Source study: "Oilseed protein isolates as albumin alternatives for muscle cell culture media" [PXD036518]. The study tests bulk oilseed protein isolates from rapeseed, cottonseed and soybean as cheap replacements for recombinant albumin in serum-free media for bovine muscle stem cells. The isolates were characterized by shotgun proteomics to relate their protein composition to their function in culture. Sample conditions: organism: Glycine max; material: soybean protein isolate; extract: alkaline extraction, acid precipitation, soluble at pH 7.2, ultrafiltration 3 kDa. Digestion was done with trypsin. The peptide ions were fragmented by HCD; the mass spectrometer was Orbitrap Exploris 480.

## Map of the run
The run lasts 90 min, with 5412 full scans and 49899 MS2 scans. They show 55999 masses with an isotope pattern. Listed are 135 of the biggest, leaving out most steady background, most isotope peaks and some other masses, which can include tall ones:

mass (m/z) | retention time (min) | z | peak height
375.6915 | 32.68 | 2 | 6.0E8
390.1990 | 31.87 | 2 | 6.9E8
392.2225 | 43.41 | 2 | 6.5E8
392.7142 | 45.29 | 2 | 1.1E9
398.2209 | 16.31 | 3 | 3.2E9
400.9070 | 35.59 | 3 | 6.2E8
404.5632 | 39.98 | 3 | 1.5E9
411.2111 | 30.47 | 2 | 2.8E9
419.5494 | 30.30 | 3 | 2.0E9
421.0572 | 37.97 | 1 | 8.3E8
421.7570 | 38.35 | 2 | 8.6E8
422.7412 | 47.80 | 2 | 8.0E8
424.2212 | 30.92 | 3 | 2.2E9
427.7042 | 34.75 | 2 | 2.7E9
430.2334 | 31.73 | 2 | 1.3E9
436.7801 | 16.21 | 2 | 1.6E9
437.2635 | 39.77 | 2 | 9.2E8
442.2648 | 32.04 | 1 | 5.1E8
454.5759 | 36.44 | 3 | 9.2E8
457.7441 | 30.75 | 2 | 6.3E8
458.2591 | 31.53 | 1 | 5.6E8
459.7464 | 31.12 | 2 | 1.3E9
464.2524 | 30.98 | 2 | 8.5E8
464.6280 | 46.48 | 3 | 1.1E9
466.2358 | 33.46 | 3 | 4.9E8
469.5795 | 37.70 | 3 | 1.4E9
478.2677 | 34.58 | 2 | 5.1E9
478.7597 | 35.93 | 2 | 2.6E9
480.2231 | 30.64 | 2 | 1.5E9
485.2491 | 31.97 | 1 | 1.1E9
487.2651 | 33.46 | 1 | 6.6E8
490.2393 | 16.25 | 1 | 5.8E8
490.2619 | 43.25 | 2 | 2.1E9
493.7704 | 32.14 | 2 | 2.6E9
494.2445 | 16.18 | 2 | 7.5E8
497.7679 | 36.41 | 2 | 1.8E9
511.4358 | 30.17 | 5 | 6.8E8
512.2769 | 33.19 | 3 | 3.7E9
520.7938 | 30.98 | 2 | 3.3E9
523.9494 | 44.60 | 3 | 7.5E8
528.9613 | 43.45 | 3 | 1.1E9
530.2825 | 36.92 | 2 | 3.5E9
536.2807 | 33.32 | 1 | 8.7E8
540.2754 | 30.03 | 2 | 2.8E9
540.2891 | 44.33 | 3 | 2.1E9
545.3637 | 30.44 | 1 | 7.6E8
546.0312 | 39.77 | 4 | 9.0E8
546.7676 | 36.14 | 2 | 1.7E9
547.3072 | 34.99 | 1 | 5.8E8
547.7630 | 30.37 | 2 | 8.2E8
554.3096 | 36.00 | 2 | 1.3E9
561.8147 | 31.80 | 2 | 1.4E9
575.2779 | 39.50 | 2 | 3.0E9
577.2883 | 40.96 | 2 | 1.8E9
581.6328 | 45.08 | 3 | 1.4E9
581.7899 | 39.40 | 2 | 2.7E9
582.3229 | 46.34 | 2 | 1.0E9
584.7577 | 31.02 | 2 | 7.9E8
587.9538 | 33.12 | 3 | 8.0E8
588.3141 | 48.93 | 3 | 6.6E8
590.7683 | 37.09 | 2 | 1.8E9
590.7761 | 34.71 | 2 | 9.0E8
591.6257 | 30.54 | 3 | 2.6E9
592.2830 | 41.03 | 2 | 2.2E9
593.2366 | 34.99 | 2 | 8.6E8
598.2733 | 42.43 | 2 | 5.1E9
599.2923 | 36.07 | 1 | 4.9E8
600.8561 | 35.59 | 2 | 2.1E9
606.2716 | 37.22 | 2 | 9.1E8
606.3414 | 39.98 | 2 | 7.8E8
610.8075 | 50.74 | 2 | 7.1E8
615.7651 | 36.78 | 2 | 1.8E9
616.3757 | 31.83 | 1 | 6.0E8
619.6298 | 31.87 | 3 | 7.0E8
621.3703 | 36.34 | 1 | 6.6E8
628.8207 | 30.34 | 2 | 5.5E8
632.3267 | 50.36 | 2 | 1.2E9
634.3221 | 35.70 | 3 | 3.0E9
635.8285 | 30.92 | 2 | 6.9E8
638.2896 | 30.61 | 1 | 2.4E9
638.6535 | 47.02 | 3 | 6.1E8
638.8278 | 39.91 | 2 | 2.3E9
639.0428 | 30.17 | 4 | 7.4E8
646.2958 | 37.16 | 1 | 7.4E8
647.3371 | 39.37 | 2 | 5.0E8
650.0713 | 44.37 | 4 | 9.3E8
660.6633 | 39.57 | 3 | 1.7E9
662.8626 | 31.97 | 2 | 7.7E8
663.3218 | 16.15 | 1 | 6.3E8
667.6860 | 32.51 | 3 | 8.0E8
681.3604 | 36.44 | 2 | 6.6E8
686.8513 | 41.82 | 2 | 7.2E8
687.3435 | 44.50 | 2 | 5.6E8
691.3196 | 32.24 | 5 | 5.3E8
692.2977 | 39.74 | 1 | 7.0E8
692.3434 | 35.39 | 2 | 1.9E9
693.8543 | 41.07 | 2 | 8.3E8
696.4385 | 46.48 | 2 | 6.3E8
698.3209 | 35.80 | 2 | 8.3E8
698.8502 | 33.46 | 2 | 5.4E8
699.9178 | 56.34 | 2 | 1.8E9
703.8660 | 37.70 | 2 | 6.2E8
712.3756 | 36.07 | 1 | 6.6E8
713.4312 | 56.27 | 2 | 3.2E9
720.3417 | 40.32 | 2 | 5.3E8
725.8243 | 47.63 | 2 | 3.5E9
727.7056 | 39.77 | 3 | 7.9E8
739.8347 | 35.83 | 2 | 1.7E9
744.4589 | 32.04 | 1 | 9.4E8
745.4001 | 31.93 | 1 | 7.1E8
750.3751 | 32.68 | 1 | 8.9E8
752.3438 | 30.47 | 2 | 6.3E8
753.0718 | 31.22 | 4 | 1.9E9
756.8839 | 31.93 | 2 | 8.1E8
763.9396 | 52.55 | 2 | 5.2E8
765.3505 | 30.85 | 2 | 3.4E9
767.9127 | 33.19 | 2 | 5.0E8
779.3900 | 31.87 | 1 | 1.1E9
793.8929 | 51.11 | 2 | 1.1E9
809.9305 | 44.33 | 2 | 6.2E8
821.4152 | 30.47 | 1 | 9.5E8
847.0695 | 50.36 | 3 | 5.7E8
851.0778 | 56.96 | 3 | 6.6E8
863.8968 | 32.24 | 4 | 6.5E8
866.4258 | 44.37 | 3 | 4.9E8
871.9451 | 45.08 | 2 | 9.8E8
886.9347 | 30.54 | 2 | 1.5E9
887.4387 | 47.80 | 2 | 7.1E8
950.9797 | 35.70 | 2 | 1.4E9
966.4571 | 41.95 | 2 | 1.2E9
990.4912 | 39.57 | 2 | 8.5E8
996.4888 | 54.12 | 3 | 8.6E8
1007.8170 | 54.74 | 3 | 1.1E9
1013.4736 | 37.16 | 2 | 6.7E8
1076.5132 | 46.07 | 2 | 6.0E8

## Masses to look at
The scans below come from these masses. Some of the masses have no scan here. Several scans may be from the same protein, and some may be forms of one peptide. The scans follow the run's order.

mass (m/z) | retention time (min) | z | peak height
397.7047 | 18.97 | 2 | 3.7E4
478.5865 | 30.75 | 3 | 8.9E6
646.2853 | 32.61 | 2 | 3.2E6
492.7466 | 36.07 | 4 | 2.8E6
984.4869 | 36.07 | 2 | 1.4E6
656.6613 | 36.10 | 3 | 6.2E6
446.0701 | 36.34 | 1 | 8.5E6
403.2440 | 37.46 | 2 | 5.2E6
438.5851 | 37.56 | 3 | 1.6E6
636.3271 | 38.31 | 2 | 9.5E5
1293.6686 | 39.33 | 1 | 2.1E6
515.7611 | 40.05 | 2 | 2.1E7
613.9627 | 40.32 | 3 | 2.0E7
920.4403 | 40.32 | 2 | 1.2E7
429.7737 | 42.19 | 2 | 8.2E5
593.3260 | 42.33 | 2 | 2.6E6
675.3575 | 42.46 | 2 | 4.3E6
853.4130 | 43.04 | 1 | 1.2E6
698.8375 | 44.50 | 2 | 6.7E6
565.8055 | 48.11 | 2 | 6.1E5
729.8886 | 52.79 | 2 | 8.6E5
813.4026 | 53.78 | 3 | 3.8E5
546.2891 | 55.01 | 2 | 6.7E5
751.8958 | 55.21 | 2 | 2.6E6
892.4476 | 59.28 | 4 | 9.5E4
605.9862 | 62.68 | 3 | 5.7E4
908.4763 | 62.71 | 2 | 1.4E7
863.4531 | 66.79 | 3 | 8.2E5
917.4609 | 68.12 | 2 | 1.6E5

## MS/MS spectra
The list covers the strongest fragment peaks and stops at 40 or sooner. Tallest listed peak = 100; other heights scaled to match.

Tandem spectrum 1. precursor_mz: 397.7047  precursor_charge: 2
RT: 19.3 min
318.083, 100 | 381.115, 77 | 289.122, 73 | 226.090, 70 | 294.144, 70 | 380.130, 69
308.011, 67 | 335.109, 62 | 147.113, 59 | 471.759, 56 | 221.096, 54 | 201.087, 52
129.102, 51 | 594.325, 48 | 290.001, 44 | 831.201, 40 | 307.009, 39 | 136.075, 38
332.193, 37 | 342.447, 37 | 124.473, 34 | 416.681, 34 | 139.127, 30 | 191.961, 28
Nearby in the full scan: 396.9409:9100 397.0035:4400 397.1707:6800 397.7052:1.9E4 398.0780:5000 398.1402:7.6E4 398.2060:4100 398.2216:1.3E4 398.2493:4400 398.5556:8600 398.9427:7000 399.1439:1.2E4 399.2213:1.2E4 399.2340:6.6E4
Hits: unidentified

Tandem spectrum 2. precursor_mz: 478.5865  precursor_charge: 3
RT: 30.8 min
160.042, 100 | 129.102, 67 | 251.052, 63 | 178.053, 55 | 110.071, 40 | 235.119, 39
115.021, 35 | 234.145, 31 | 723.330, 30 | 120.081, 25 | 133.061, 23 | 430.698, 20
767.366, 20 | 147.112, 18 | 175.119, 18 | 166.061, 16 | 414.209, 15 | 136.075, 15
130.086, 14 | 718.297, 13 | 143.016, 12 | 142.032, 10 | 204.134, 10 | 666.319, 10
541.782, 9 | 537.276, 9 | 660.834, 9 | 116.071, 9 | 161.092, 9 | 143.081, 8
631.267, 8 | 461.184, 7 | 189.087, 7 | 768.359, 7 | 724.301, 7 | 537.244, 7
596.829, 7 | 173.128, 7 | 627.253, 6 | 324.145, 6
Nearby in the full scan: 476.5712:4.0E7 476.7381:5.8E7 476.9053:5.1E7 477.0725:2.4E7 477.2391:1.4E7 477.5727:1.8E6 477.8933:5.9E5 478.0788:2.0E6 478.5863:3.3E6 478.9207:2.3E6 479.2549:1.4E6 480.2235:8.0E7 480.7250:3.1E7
Hits:
* LSGGDHVHAGTVVGK, probability 75%
Fragment ions:
110.071: immonium H
129.102: y1-H2O
130.086: y1-NH3
147.112: y1
173.128: a2
204.134: y2
660.834: y14 2+
666.319: b7

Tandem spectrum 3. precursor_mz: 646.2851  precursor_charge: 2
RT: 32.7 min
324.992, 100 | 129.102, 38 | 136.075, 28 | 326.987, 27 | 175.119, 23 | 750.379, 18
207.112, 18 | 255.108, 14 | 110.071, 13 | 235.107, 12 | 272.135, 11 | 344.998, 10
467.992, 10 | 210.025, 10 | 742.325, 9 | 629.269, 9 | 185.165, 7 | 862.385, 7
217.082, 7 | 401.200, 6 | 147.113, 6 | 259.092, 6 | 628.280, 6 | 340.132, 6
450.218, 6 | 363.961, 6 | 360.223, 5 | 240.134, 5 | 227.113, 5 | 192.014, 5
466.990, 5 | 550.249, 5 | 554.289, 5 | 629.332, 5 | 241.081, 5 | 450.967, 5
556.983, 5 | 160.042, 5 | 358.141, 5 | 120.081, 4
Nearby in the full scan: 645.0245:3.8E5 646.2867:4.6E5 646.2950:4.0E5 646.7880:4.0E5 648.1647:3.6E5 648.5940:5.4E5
Hits:
* YASEVYEKESS, probability 55%
Fragment ions:
136.075: immonium Y
207.112: a2
235.107: b2
450.218: y4
550.249: b5
742.325: y6

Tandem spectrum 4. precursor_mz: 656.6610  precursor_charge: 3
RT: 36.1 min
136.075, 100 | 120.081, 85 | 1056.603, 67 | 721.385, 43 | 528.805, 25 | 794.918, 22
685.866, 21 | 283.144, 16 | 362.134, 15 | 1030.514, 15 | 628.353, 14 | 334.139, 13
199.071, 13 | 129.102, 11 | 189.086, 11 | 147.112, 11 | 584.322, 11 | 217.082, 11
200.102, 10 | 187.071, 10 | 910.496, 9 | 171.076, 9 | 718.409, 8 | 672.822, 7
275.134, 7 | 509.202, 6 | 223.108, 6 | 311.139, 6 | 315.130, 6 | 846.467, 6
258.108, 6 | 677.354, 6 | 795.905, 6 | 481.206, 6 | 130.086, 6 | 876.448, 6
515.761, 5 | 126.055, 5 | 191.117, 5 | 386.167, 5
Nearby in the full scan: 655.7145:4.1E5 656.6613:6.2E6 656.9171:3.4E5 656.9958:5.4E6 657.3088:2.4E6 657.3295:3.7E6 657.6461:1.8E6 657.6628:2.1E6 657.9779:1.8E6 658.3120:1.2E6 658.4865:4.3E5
Hits:
* ESYFADAQPLQKEEGKK, probability 99%
Fragment ions:
120.081: immonium F
129.102: y1-H2O
130.086: y1-NH3
136.075: immonium Y
147.112: y1
187.071: internal AD
189.086: a2
199.071: b2-H2O
200.102: internal AQ
217.082: b2
258.108: internal ADA
283.144: internal YF-CO
311.139: internal YF
315.130: internal DAQ
334.139: internal FAD
362.134: b3-H2O
386.167: internal ADAQ
509.202: b4-H2O
528.805: y9 2+
584.322: y10-NH3 2+
628.353: y11 2+
677.354: y12-NH3 2+
685.866: y12 2+
718.409: y6
721.385: y13 2+
794.918: y14 2+
846.467: y7
876.448: y15 2+
1056.603: y9

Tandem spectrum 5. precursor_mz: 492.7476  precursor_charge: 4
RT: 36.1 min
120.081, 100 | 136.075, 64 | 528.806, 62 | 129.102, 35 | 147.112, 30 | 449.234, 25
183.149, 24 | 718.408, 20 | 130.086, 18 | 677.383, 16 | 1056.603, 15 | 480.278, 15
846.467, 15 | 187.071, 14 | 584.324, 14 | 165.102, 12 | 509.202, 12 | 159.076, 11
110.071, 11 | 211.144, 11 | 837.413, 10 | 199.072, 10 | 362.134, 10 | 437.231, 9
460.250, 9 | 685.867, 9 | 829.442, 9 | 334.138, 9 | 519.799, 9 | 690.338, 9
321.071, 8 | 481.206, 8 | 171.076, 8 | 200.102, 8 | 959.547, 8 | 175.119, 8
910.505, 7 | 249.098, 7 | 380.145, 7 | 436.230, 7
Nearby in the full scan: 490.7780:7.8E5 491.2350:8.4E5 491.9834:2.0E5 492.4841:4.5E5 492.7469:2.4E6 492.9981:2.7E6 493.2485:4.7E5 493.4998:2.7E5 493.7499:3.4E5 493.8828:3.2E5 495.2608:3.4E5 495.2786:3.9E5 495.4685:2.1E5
The same neutral mass as scan 4, in a different charge state and at about the same time. Recurring here: scan 4's y1, y6, y7, y9, y9 2+ and y12 2+.
Hits:
* ESYFADAQPLQKEEGKK, probability 90%
Fragment ions:
120.081: immonium F
129.102: y1-H2O
130.086: y1-NH3
136.075: immonium Y
147.112: y1
159.076: internal AD-CO
183.149: internal PL-CO
187.071: internal AD
199.072: b2-H2O
200.102: internal AQ
211.144: internal PL
334.138: internal FAD
362.134: b3-H2O
380.145: b3
480.278: y8 2+
509.202: b4-H2O
519.799: y9-H2O 2+
528.806: y9 2+
584.324: y10-NH3 2+
685.867: y12 2+
718.408: y6
829.442: y7-NH3
846.467: y7
959.547: y8
1056.603: y9

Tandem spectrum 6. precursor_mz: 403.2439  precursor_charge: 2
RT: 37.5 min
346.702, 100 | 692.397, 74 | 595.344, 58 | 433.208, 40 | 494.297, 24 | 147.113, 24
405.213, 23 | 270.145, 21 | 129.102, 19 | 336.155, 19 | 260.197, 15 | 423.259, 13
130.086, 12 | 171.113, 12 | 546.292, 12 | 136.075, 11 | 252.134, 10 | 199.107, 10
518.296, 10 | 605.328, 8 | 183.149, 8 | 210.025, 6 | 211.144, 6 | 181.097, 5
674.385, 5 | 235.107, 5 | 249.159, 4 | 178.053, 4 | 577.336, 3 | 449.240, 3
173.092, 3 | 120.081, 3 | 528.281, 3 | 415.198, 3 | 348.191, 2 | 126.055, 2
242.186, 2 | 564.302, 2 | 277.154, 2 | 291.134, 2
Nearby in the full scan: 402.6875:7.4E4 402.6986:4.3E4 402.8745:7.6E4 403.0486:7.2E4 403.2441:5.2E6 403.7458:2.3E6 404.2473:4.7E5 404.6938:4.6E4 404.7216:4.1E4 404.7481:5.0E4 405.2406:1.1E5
Hits:
* IPTAYIK, probability 99%
Fragment ions:
129.102: y1-H2O
130.086: y1-NH3
136.075: immonium Y
147.113: y1
171.113: internal PT-CO
173.092: internal TA
181.097: internal PT-H2O
183.149: a2
199.107: internal PT
211.144: b2
235.107: internal AY
242.186: y2-H2O
249.159: internal YI-CO
252.134: internal PTA-H2O
260.197: y2
270.145: internal PTA
277.154: internal YI
336.155: internal TAY
346.702: y6 2+
348.191: internal AYI
423.259: y3
433.208: internal PTAY
449.240: internal TAYI
494.297: y4
518.296: a5
528.281: b5-H2O
546.292: b5
577.336: y5-H2O
595.344: y5
674.385: y6-H2O
692.397: y6

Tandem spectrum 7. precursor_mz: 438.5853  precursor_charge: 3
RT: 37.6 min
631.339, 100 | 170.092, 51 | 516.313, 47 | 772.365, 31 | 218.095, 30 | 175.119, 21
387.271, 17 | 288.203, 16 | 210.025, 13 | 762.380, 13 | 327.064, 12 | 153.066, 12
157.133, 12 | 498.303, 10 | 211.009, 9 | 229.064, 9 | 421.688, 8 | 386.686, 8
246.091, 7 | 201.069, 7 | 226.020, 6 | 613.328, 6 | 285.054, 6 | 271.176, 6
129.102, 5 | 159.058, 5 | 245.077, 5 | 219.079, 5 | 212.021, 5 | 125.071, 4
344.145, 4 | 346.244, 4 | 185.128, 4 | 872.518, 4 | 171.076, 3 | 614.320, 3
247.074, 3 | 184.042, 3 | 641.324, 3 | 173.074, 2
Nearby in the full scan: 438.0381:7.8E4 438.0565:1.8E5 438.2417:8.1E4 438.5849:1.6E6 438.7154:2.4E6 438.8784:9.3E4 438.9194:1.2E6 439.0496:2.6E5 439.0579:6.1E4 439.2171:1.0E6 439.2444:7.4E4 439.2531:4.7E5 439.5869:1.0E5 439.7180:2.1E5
Hits:
* ALEQLQDAVAKK, probability 60%
* KDPKSLEDILR, probability 15%
The fragments do not clearly separate these candidates.
Fragment ions, taking the likeliest candidate:
129.102: y1-H2O
157.133: a2
185.128: b2
346.244: y3
872.518: y8
Probable co-eluting peptide: NMDEVLR/2 at m/z 438.72, with y1 175.119, b2 246.091, y2 288.203, y3 387.271, y4 516.313, y5 631.339, y6 762.380

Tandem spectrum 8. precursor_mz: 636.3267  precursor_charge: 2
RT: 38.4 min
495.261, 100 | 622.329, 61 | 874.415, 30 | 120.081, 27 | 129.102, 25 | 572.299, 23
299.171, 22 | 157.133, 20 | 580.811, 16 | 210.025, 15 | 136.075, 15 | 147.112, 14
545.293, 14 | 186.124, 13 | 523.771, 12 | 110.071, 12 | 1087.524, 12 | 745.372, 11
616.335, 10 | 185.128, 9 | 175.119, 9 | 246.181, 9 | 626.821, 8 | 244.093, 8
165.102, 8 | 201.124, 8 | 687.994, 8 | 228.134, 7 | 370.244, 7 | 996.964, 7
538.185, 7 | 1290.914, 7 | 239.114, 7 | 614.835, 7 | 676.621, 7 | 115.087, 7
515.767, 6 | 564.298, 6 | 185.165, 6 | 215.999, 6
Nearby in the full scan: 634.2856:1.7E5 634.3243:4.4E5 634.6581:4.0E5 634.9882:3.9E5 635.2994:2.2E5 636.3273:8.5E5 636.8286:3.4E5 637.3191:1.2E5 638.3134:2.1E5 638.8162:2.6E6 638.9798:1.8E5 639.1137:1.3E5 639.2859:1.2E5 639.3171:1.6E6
Hits:
* ALNVEEAPSDVK, probability 99%
Fragment ions:
129.102: y1-H2O
147.112: y1
157.133: a2
185.128: b2
246.181: y2
299.171: b3
545.293: y5
616.335: y6
745.372: y7
874.415: y8
1087.524: y10

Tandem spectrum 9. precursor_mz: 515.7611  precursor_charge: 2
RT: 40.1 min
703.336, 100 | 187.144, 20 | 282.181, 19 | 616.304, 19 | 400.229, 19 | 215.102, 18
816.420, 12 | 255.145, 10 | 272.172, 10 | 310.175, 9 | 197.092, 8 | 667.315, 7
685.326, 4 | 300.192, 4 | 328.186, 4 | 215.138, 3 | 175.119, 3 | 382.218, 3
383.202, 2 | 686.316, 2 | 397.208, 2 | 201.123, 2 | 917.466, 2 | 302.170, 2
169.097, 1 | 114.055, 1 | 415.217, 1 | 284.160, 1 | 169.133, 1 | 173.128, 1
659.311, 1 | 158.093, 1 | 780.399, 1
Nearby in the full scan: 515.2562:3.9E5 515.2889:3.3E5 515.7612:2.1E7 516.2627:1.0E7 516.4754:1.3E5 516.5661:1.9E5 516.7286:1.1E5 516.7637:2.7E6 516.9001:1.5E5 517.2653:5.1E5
Hits:
* DVLQSESPR, probability 75%
* DVLSQESPR, probability 20%
Two adjacent residues could be the other way round.
Fragment ions, taking the likeliest candidate:
158.093: y1-NH3
175.119: y1
197.092: b2-H2O
215.102: b2
255.145: y2-NH3
272.172: y2
300.192: a3
310.175: b3-H2O
328.186: b3
685.326: y6-H2O
686.316: y6-NH3
703.336: y6
816.420: y7

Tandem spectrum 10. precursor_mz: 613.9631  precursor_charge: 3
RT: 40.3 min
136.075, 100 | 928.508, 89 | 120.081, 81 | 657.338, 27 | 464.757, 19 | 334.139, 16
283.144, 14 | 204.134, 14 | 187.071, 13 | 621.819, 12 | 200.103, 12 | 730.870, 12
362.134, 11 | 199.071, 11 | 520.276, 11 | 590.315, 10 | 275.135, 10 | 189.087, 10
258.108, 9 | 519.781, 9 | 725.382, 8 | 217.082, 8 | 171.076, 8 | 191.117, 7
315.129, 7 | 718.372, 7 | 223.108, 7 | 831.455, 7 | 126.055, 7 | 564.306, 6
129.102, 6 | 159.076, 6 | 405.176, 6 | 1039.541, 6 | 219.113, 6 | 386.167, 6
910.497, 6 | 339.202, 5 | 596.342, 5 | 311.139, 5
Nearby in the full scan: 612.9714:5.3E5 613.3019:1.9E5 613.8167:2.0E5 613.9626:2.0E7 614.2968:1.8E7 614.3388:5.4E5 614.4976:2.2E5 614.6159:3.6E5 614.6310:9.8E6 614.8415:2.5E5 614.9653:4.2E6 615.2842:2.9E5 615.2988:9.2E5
Against scan 4, the neutral mass is about 128.09 Da lighter. Shared peaks include scan 4's b2. Shifted by that mass, divided by the ion's charge: scan 4's y6 to 590.315 (y5 here), y7 to 718.372 (y6 here), y9 to 928.508 (y8 here), y9 2+ to 464.757 (y8 2+ here), y11 2+ to 564.306 (y10 2+ here).
Hits:
* ESYFADAQPLQKEEGK, probability 99%
Fragment ions:
120.081: immonium F
129.102: y1-H2O
136.075: immonium Y
159.076: internal AD-CO
187.071: internal AD
189.087: a2
191.117: internal FA-CO
199.071: b2-H2O
200.103: internal AQ
204.134: y2
217.082: b2
219.113: internal FA
258.108: internal ADA
283.144: internal YF-CO
311.139: internal YF
315.129: internal DAQ
334.139: internal FAD
339.202: internal QPL
362.134: b3-H2O
386.167: internal ADAQ
405.176: internal FADA
464.757: y8 2+
519.781: y9-H2O 2+
520.276: y9-NH3 2+
564.306: y10 2+
590.315: y5
596.342: internal PLQKE
621.819: y11 2+
657.338: y12 2+
718.372: y6
725.382: internal PLQKEE
730.870: y13 2+
831.455: y7
910.497: y8-H2O
928.508: y8
1039.541: y9-NH3

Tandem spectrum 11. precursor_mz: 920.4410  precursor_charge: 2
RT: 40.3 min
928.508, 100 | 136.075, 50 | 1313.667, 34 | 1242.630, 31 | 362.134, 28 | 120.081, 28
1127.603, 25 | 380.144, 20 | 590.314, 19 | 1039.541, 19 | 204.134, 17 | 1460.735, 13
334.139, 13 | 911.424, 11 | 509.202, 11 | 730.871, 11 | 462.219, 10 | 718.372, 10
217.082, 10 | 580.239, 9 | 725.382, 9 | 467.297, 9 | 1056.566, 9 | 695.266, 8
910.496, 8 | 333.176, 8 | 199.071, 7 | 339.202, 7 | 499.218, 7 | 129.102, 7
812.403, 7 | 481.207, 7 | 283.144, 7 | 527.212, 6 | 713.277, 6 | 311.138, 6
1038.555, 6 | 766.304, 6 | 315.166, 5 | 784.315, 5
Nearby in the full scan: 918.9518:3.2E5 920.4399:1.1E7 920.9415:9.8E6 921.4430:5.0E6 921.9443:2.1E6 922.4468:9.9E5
Same neutral mass as scan 10, at another charge and at about the same time. Shared peaks include scan 10's b2, y2, y5, y6, y8 and y13 2+.
Hits:
* ESYFADAQPLQKEEGK, probability 99%
Fragment ions:
120.081: immonium F
129.102: y1-H2O
136.075: immonium Y
199.071: b2-H2O
204.134: y2
217.082: b2
283.144: internal YF-CO
311.138: internal YF
315.166: y3-H2O
333.176: y3
334.139: internal FAD
339.202: internal QPL
362.134: b3-H2O
380.144: b3
462.219: y4
467.297: internal PLQK
499.218: a4
509.202: b4-H2O
527.212: b4
580.239: b5-H2O
590.314: y5
695.266: b6-H2O
713.277: b6
718.372: y6
725.382: internal PLQKEE
730.871: y13 2+
766.304: b7-H2O
784.315: b7
812.403: y14 2+
910.496: y8-H2O
928.508: y8
1038.555: y9-H2O
1039.541: y9-NH3
1056.566: y9
1127.603: y10
1242.630: y11
1313.667: y12
1460.735: y13

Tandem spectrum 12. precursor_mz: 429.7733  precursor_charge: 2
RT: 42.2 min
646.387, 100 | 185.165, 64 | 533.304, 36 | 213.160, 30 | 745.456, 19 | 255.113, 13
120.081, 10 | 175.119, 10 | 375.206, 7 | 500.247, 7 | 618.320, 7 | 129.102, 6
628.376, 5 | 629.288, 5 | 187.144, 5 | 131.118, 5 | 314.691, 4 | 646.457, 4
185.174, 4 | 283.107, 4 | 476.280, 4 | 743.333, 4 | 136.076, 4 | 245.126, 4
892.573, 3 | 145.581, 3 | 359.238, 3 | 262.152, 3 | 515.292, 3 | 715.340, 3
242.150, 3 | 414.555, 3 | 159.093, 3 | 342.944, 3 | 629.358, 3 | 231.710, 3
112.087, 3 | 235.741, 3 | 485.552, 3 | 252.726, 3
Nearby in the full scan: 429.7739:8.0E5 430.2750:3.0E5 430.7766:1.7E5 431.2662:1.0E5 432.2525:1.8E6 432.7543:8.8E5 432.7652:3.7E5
Hits:
* IVLGTLSR, probability 65%
* LVIGTSLR, probability 30%
The fragments do not clearly separate these candidates.
Fragment ions, taking the likeliest candidate:
112.087: immonium R-NH3
175.119: y1
185.165: a2
213.160: b2
245.126: y2-NH3
262.152: y2
314.691: y6-H2O 2+
476.280: y4
515.292: y5-H2O
533.304: y5
628.376: y6-H2O
629.358: y6-NH3
646.387: y6
745.456: y7

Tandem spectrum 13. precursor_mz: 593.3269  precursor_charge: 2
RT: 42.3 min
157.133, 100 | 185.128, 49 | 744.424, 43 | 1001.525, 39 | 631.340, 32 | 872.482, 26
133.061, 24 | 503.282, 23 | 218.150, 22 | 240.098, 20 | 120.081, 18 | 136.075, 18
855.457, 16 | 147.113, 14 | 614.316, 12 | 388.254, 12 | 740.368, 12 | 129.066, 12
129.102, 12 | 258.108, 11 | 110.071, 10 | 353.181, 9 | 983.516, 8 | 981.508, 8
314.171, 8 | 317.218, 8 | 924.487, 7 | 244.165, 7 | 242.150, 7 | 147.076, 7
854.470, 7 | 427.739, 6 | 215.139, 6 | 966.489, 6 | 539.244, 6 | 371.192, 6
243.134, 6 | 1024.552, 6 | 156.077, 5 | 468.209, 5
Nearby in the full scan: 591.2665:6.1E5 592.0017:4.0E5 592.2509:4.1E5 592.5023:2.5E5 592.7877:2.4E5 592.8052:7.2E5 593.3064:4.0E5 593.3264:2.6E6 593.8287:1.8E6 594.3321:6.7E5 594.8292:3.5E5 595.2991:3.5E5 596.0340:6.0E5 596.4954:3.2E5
Hits:
* ALEQLQDAVAK, probability 99%
Fragment ions:
129.102: y1-H2O
147.113: y1
157.133: a2
185.128: b2
215.139: internal LE-CO
218.150: y2
240.098: internal EQ-H2O
242.150: internal QL
243.134: internal LE
258.108: internal EQ
314.171: b3
317.218: y3
353.181: internal LEQ-H2O
371.192: internal LEQ
388.254: y4
427.739: y8-H2O 2+
503.282: y5
614.316: y6-NH3
631.340: y6
744.424: y7
854.470: y8-H2O
855.457: y8-NH3
872.482: y8
983.516: y9-H2O
1001.525: y9

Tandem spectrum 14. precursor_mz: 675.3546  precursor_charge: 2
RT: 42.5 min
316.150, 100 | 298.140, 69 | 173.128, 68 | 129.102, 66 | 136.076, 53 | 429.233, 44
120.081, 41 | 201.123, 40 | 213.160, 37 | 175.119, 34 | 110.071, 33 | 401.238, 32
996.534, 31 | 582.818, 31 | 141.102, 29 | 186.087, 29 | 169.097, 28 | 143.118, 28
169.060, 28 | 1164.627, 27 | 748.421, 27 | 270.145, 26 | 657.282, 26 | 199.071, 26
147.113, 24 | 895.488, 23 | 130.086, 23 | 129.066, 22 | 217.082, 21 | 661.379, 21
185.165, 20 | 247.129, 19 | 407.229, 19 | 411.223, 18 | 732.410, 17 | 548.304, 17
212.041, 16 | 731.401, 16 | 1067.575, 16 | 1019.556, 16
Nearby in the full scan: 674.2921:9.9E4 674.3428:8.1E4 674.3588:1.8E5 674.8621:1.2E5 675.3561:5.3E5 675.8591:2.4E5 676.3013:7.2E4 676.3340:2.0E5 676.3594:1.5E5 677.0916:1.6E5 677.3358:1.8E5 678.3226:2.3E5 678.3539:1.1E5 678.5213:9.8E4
Hits:
* GQPATFSIAATTGK, probability 99%
Fragment ions:
120.081: immonium F
129.102: y1-H2O
130.086: y1-NH3
147.113: y1
169.060: b2-NH3
186.087: b2
270.145: internal PAT
548.304: y6
582.818: y12 2+
661.379: y7
731.401: y8-NH3
748.421: y8
895.488: y9
996.534: y10
1067.575: y11
1164.627: y12

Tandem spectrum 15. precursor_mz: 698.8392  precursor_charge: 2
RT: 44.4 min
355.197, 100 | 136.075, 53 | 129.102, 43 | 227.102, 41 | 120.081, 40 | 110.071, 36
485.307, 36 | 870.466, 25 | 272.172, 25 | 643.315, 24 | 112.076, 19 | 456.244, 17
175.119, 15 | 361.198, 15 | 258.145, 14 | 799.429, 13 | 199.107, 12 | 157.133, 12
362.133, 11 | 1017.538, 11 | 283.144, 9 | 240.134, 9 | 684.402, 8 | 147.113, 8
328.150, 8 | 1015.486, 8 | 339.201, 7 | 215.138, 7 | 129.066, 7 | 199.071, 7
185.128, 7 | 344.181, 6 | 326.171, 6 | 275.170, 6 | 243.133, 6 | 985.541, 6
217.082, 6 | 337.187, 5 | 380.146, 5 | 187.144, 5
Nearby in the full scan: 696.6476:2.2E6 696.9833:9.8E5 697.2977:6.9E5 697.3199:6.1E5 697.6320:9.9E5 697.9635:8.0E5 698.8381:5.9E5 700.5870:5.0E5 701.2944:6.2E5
Relative to scan 11, this peptide measures about 443.20 Da lighter. The peaks in common include that scan's b2 and b3. Moved by the same mass: that scan's y5 to 147.113 (y1 here), y6 to 275.170 (y2 here), y8 to 485.307 (y4 here), y10 to 684.402 (y6 here), y11 to 799.429 (y7 here).
Hits:
* ESYFADAQPLQK, probability 99%
Fragment ions:
120.081: immonium F
129.102: y1-H2O
136.075: immonium Y
147.113: y1
199.071: b2-H2O
217.082: b2
258.145: y2-NH3
275.170: y2
339.201: internal QPL
362.133: b3-H2O
380.146: b3
485.307: y4
684.402: y6
799.429: y7
870.466: y8
1017.538: y9

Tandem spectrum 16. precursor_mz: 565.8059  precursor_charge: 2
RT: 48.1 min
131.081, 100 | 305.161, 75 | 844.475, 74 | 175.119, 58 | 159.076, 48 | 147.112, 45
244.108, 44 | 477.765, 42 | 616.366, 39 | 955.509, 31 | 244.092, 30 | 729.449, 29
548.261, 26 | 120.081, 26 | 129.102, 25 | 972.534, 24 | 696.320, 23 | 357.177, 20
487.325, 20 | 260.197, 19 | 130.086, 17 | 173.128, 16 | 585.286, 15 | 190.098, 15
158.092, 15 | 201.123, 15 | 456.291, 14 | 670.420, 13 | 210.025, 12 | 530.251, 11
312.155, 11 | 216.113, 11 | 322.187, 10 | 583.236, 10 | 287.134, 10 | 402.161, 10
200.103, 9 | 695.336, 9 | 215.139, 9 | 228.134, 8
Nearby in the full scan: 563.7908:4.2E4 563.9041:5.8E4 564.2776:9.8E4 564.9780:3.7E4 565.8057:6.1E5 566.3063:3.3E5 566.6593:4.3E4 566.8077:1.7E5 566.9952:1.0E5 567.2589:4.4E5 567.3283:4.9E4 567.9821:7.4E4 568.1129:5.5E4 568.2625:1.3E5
Hits:
* SAQDIENLIK, probability 99%
Fragment ions:
129.102: y1-H2O
130.086: y1-NH3
131.081: a2
147.112: y1
159.076: b2
200.103: internal AQ
228.134: internal NL
244.092: internal QD
260.197: y2
287.134: b3
357.177: internal QDI
402.161: b4
477.765: y8-H2O 2+
487.325: y4
616.366: y5
729.449: y6
844.475: y7
955.509: y8-NH3
972.534: y8

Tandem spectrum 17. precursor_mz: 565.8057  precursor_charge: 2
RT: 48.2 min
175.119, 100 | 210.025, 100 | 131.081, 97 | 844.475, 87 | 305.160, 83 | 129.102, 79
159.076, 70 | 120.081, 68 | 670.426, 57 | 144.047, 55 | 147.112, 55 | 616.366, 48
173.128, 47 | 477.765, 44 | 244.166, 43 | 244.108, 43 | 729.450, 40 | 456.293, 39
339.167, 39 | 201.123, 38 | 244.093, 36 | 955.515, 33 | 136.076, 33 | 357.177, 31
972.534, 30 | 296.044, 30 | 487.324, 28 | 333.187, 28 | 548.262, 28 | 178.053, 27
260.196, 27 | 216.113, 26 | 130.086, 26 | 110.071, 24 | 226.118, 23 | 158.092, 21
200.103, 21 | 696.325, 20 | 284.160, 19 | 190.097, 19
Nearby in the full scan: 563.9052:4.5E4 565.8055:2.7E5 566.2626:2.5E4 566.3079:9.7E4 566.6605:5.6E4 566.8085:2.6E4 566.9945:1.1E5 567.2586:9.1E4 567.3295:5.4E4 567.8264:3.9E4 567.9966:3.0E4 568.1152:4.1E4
Same precursor as scan 16 and at about the same time. Recurring here: scan 16's b2, y1, y2, y4, y5, y6, y7 and y8.
Hits:
* SAQDIENLIK, probability 99%
Fragment ions:
129.102: y1-H2O
130.086: y1-NH3
131.081: a2
147.112: y1
159.076: b2
260.196: y2
357.177: internal QDI
477.765: y8-H2O 2+
487.324: y4
616.366: y5
729.450: y6
844.475: y7
955.515: y8-NH3
972.534: y8

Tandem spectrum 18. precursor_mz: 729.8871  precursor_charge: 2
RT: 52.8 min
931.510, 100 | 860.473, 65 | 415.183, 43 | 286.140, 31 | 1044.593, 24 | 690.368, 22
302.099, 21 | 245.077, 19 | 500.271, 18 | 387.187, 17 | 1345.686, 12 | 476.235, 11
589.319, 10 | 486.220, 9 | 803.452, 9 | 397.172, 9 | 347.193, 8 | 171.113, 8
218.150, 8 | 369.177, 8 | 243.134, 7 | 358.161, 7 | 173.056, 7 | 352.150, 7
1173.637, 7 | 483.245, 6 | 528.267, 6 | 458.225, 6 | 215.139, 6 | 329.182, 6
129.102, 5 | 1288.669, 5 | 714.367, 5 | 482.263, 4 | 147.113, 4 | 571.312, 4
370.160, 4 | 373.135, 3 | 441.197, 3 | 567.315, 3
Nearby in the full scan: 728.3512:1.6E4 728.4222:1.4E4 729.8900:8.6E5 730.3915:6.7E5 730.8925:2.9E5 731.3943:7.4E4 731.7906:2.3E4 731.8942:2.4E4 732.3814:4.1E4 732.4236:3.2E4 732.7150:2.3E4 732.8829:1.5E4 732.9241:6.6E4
Hits:
* LGDEIAGLTLEEAK, probability 99%
Fragment ions:
129.102: y1-H2O
147.113: y1
171.113: b2
173.056: internal GD
215.139: internal LT
218.150: y2
243.134: internal EI
245.077: internal DE
286.140: b3
302.099: internal GDE
329.182: y3-H2O
347.193: y3
358.161: internal DEI
387.187: a4
397.172: b4-H2O
415.183: b4
458.225: y4-H2O
476.235: y4
500.271: a5
528.267: b5
571.312: y5-H2O
589.319: y5
690.368: y6
803.452: y7
860.473: y8
931.510: y9
1044.593: y10
1173.637: y11
1288.669: y12
1345.686: y13

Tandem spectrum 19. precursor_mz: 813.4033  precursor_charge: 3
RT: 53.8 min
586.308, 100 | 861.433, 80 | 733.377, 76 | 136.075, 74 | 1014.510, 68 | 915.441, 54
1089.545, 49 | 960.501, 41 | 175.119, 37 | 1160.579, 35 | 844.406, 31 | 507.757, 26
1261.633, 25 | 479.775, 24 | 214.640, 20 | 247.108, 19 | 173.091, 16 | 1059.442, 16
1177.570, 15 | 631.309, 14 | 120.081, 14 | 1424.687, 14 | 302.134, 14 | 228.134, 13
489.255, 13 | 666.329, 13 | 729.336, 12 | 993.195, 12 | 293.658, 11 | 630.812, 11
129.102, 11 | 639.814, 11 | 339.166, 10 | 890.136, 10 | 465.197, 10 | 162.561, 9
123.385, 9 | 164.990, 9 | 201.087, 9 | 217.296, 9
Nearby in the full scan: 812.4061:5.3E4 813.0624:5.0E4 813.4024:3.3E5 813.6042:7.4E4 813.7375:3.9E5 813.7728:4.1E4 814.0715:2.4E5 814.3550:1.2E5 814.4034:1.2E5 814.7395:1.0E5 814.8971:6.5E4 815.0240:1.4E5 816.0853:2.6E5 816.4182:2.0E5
Hits: no confident match

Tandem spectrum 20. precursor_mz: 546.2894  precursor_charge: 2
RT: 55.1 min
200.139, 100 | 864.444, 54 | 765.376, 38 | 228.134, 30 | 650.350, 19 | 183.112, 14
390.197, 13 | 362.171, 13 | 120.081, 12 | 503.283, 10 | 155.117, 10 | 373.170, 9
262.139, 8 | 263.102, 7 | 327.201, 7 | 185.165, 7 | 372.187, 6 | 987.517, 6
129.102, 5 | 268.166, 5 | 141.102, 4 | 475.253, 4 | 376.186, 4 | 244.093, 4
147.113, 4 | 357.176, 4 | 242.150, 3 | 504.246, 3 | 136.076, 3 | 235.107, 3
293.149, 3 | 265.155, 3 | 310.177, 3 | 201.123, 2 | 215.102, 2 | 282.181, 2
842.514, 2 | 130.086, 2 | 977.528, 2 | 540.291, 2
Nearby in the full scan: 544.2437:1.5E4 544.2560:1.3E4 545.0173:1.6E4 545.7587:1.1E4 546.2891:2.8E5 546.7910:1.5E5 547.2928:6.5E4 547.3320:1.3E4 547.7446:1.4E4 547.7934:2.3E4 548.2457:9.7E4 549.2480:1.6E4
Hits:
* NLVDFLQDK, probability 99%
Fragment ions:
120.081: immonium F
129.102: y1-H2O
130.086: y1-NH3
147.113: y1
200.139: a2
215.102: internal VD
228.134: b2
235.107: internal DF-CO
242.150: internal LQ
244.093: internal QD
262.139: y2
263.102: internal DF
310.177: b3-NH3
327.201: b3
357.176: internal LQD
362.171: internal VDF
372.187: y3-H2O
373.170: y3-NH3
376.186: internal DFL
390.197: y3
475.253: internal LVDF
503.283: y4
504.246: internal DFLQ
650.350: y5
765.376: y6
864.444: y7
977.528: y8

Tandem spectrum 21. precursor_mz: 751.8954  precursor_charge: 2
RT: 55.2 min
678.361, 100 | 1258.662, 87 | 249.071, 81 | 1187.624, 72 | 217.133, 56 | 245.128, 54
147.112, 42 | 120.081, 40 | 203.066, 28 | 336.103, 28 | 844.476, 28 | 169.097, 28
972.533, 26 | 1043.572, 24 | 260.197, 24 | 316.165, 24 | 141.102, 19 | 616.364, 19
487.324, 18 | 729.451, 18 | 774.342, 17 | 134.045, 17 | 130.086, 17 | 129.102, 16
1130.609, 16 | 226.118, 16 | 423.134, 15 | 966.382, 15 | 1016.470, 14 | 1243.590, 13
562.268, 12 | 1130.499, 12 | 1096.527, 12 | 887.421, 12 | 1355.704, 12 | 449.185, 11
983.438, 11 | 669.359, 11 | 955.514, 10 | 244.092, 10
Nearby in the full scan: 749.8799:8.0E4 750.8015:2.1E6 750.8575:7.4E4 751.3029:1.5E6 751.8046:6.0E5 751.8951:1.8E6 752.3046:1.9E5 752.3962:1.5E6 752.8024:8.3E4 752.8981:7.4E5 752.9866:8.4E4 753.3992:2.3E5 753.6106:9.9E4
Compared with scan 16, the neutral mass is about 372.18 Da heavier. Recurring here: that scan's y1, y2, y4, y5, y6, y7 and y8. Shifted by that mass: scan 16's b4 to 774.342 (b8 here).
Hits:
* FPAGSAQDIENLIK, probability 99%
Fragment ions:
120.081: immonium F
129.102: y1-H2O
130.086: y1-NH3
141.102: internal PA-CO
147.112: y1
169.097: internal PA
217.133: a2
226.118: internal PAG
244.092: internal QD
245.128: b2
260.197: y2
316.165: b3
487.324: y4
616.364: y5
669.359: y13-H2O 2+
678.361: y13 2+
729.451: y6
774.342: b8
844.476: y7
887.421: b9
955.514: y8-NH3
972.533: y8
1016.470: b10
1043.572: y9
1130.499: b11
1130.609: y10
1187.624: y11
1243.590: b12
1258.662: y12
1355.704: y13

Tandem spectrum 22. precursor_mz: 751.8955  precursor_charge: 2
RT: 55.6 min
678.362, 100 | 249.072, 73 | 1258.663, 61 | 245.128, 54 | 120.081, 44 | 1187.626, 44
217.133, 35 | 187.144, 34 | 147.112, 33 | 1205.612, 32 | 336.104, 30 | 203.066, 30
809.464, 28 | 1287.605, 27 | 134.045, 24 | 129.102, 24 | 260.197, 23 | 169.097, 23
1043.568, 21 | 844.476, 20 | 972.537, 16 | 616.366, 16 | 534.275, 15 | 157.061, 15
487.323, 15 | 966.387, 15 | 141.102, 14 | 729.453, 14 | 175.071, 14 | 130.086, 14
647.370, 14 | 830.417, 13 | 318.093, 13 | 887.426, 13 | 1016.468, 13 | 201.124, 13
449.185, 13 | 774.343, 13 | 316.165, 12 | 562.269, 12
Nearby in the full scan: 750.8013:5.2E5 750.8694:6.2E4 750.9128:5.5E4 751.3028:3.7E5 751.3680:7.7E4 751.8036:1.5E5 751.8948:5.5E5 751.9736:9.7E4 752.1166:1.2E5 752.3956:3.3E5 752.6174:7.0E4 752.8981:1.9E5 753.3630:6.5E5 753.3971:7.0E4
The same precursor as scan 21 and at about the same time. The peaks in common include that scan's y5, y6, y7, y8, y9, y11, y12 and y13 2+.
Hits:
* FPAGSAQDIENLIK, probability 99%
Fragment ions:
120.081: immonium F
129.102: y1-H2O
130.086: y1-NH3
141.102: internal PA-CO
147.112: y1
169.097: internal PA
217.133: a2
245.128: b2
260.197: y2
316.165: b3
487.323: y4
616.366: y5
678.362: y13 2+
729.453: y6
774.343: b8
844.476: y7
887.426: b9
972.537: y8
1016.468: b10
1043.568: y9
1187.626: y11
1258.663: y12

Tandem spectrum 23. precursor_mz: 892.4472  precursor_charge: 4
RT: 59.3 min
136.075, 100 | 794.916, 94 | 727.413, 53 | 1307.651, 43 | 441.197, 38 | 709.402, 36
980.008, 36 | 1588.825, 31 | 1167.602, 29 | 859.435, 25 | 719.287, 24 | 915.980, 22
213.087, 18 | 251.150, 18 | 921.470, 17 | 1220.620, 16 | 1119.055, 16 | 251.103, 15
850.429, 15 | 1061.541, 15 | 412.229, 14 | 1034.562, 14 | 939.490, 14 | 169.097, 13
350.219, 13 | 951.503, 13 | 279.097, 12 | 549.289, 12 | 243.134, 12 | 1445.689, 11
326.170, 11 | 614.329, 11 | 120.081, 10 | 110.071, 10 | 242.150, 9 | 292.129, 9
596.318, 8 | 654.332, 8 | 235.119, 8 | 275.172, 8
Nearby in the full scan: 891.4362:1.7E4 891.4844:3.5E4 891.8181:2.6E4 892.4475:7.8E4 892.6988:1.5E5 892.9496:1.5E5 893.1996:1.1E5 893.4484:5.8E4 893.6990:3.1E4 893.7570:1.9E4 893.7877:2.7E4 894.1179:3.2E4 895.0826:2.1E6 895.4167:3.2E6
Hits:
* LHVYTLPDLDYDYGALEPAISGEIMQLHHQK, probability 99%
Fragment ions:
110.071: immonium H
136.075: immonium Y
169.097: internal PA
213.087: internal PD
242.150: internal QL
243.134: internal LE
251.103: internal DY-CO
251.150: b2
275.172: y2
279.097: internal DY
292.129: internal YGA
326.170: internal LPD
350.219: b3
412.229: y3
441.197: internal PDLD
549.289: y4
596.318: b5-H2O
614.329: b5
654.332: y11 2+
709.402: b6-H2O
719.287: internal PDLDYD
727.413: b6
794.916: y14 2+
850.429: y15-H2O 2+
859.435: y15 2+
915.980: y16 2+
921.470: y7
939.490: b8
951.503: y17 2+
980.008: y18 2+
1034.562: y8
1061.541: y19 2+
1119.055: y20 2+
1167.602: b10
1220.620: y10
1307.651: y11
1445.689: b12
1588.825: y14

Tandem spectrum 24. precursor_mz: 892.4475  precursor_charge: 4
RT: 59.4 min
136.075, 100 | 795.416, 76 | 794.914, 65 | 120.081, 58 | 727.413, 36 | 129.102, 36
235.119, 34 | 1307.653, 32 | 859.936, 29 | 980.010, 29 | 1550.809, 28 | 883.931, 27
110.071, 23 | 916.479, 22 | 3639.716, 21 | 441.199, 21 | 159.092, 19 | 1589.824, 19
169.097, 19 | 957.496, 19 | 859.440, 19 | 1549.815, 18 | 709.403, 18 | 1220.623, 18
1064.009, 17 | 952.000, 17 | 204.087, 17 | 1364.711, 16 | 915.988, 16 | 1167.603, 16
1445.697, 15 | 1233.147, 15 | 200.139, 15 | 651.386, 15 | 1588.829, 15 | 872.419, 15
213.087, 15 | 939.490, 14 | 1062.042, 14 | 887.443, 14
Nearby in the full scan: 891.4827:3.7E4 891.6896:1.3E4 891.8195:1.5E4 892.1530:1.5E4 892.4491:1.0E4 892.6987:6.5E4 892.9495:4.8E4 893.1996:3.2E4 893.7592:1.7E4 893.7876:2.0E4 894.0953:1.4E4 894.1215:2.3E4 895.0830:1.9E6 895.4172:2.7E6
The same precursor as scan 23 and at about the same time. Shared peaks include scan 23's b12, y10, y11, y14, y14 2+, y15 2+, y16 2+ and y18 2+.
Hits:
* LHVYTLPDLDYDYGALEPAISGEIMQLHHQK, probability 90%
Fragment ions:
110.071: immonium H
129.102: y1-H2O
136.075: immonium Y
169.097: internal PA
213.087: internal PD
441.199: internal PDLD
709.403: b6-H2O
727.413: b6
794.914: y14 2+
795.416: y14 2+ M+1
859.440: y15 2+
859.936: y15 2+ M+1
915.988: y16 2+
939.490: b8
980.010: y18 2+
1167.603: b10
1220.623: y10
1307.653: y11
1445.697: b12
1588.829: y14
1589.824: y14 M+1

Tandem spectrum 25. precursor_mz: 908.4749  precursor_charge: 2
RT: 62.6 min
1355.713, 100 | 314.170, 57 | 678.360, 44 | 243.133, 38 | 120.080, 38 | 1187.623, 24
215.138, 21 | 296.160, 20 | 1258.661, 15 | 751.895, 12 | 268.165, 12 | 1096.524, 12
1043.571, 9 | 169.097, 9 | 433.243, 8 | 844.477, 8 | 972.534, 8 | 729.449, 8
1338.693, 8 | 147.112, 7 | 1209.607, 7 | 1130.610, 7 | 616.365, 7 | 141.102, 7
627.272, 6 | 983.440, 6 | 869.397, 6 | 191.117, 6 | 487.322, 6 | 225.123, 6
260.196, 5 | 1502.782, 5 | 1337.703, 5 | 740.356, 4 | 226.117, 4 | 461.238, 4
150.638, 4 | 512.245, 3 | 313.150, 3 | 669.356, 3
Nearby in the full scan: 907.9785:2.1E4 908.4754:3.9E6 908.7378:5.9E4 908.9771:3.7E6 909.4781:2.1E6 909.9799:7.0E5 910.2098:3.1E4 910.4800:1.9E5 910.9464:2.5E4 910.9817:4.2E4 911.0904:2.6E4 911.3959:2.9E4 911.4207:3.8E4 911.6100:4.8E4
Against scan 22, this peptide measures about 313.16 Da heavier. Recurring here: that scan's y5, y6, y7, y8, y9, y11, y12 and y13 2+.
Hits:
* ELAFPAGSAQDIENLIK, probability 99%
Fragment ions:
120.080: immonium F
141.102: internal PA-CO
147.112: y1
169.097: internal PA
215.138: a2
225.123: b2-H2O
226.117: internal PAG
243.133: b2
260.196: y2
296.160: b3-H2O
313.150: internal PAGS
314.170: b3
433.243: a4
461.238: b4
487.322: y4
512.245: internal PAGSAQ
616.365: y5
669.356: y13-H2O 2+
678.360: y13 2+
729.449: y6
751.895: y14 2+
844.477: y7
972.534: y8
1043.571: y9
1130.610: y10
1187.623: y11
1258.661: y12
1337.703: y13-H2O
1338.693: y13-NH3
1355.713: y13
1502.782: y14

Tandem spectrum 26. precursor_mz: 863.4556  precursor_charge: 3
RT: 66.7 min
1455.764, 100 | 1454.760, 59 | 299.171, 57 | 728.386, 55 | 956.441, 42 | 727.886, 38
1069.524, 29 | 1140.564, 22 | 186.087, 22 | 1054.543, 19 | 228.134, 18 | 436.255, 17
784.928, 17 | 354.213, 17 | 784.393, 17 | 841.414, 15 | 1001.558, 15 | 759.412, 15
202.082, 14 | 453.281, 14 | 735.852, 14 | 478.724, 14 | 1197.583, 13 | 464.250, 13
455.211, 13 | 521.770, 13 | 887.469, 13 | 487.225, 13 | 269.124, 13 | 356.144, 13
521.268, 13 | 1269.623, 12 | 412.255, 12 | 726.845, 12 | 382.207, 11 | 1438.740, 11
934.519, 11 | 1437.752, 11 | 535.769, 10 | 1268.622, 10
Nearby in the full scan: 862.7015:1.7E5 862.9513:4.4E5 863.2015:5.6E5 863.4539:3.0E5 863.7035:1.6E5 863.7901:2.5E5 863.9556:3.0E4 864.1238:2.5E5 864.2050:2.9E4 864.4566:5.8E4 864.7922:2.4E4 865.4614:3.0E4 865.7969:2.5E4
Hits:
* GPNLVPLLGIDVWEHAYYLQYK, probability 40%
* GPNLVPLIGIDVWEHAYYLQYK, probability 15%
Leucine and isoleucine cannot be told apart here.
Fragment ions, taking the likeliest candidate:
269.124: b3
354.213: a4
382.207: b4
464.250: b5-NH3
1054.543: y17 2+

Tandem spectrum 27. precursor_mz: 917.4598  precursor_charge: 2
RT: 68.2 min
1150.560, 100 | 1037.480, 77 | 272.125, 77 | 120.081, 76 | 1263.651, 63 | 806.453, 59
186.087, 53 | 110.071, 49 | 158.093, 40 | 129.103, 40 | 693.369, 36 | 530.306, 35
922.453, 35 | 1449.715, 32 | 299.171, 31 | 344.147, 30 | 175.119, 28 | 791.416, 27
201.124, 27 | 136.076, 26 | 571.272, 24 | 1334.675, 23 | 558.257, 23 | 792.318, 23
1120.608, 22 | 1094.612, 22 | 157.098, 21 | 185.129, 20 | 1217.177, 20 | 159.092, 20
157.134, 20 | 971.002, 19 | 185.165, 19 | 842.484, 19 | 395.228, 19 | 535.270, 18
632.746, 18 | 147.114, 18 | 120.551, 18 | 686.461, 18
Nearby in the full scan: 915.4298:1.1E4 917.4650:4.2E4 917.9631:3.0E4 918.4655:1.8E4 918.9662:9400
Hits:
* GVDLDALLDMSTDELVK, probability 99%
Fragment ions:
129.103: a2
147.114: y1
157.098: b2
272.125: b3
344.147: internal DLD
571.272: b6
791.416: y7
922.453: y8
1037.480: y9
1150.560: y10
1263.651: y11
1334.675: y12
1449.715: y13

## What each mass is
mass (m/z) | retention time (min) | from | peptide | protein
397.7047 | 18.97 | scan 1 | unlabelled | -
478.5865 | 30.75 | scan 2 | LSGGDHVHAGTVVGK (uncertain) | rbcL, if the peptide is right
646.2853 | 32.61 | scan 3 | YASEVYEKESS (uncertain) | Superoxide dismutase (I1JYA9), if the peptide is right
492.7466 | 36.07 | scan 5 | ESYFADAQPLQKEEGKK | Cupin type-1 domain-containing protein (A0A0R0HYM3)
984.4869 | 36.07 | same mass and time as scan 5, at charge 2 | ESYFADAQPLQKEEGKK | Cupin type-1 domain-containing protein (A0A0R0HYM3)
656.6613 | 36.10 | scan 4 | ESYFADAQPLQKEEGKK | Cupin type-1 domain-containing protein (A0A0R0HYM3)
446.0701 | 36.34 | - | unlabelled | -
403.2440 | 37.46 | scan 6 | IPTAYIK | rbcL
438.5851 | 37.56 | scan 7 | ALEQLQDAVAKK (uncertain) | Superoxide dismutase (I1JYA9), if the peptide is right
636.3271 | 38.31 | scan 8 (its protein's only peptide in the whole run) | ALNVEEAPSDVK | Glutaredoxin-dependent peroxiredoxin (A0A0R4J5B9) (rests on one peptide)
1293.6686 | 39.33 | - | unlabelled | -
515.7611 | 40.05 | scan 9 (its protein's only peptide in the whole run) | DVLQSESPR (uncertain) | Transcription repressor (A0A0R0FXY8), if the peptide is right (rests on one peptide)
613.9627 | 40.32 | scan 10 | ESYFADAQPLQKEEGK | Cupin type-1 domain-containing protein (A0A0R0HYM3)
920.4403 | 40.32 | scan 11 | ESYFADAQPLQKEEGK | Cupin type-1 domain-containing protein (A0A0R0HYM3)
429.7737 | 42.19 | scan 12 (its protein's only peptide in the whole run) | IVLGTLSR (uncertain) | HDT1, if the peptide is right (rests on one peptide)
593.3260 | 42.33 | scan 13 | ALEQLQDAVAK | Superoxide dismutase (I1JYA9)
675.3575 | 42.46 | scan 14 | GQPATFSIAATTGK | MD-2-related lipid-recognition domain-containing protein (C6SXR8)
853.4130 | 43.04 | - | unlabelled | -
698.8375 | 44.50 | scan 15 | ESYFADAQPLQK | Cupin type-1 domain-containing protein (A0A0R0HYM3)
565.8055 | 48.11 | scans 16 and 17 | SAQDIENLIK | Cupin type-1 domain-containing protein (A0A0R0HYM3)
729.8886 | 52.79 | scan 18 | LGDEIAGLTLEEAK | 50S ribosomal protein L12, chloroplastic (K7LNW5)
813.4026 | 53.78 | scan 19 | unlabelled | -
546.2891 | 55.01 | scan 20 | NLVDFLQDK | 50S ribosomal protein L12, chloroplastic (K7LNW5)
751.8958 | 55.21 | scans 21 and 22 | FPAGSAQDIENLIK | Cupin type-1 domain-containing protein (A0A0R0HYM3)
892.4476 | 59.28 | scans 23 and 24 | LHVYTLPDLDYDYGALEPAISGEIMQLHHQK | Superoxide dismutase (I1JYA9)
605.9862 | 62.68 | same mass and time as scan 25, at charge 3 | ELAFPAGSAQDIENLIK | Cupin type-1 domain-containing protein (A0A0R0HYM3)
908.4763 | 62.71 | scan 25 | ELAFPAGSAQDIENLIK | Cupin type-1 domain-containing protein (A0A0R0HYM3)
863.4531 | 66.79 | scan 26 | GPNLVPLLGIDVWEHAYYLQYK (only a guess) | Superoxide dismutase (I1JYA9), if the peptide is right
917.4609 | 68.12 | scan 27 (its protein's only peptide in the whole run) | GVDLDALLDMSTDELVK | 40S ribosomal protein S15 (I1KQ68) (rests on one peptide)

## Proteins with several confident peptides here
- Scans 4, 5, 10, 11, 15, 16, 17, 21, 22 and 25: 6 peptides of Cupin type-1 domain-containing protein (GLYMA_10G246500, A0A0R0HYM3). These scans cover residues 555-571 and 575-591 of its 596 residues.
- Scans 13, 23 and 24: 2 peptides of Superoxide dismutase (LOC100101896, I1JYA9). These scans cover residues 37-67 and 79-89 of its 240 residues. Scans 3, 7 and 26 may belong here too.
- Scans 18 and 20: 2 peptides of 50S ribosomal protein L12, chloroplastic (LOC100779891, K7LNW5). These scans cover residues 110-132 of its 233 residues.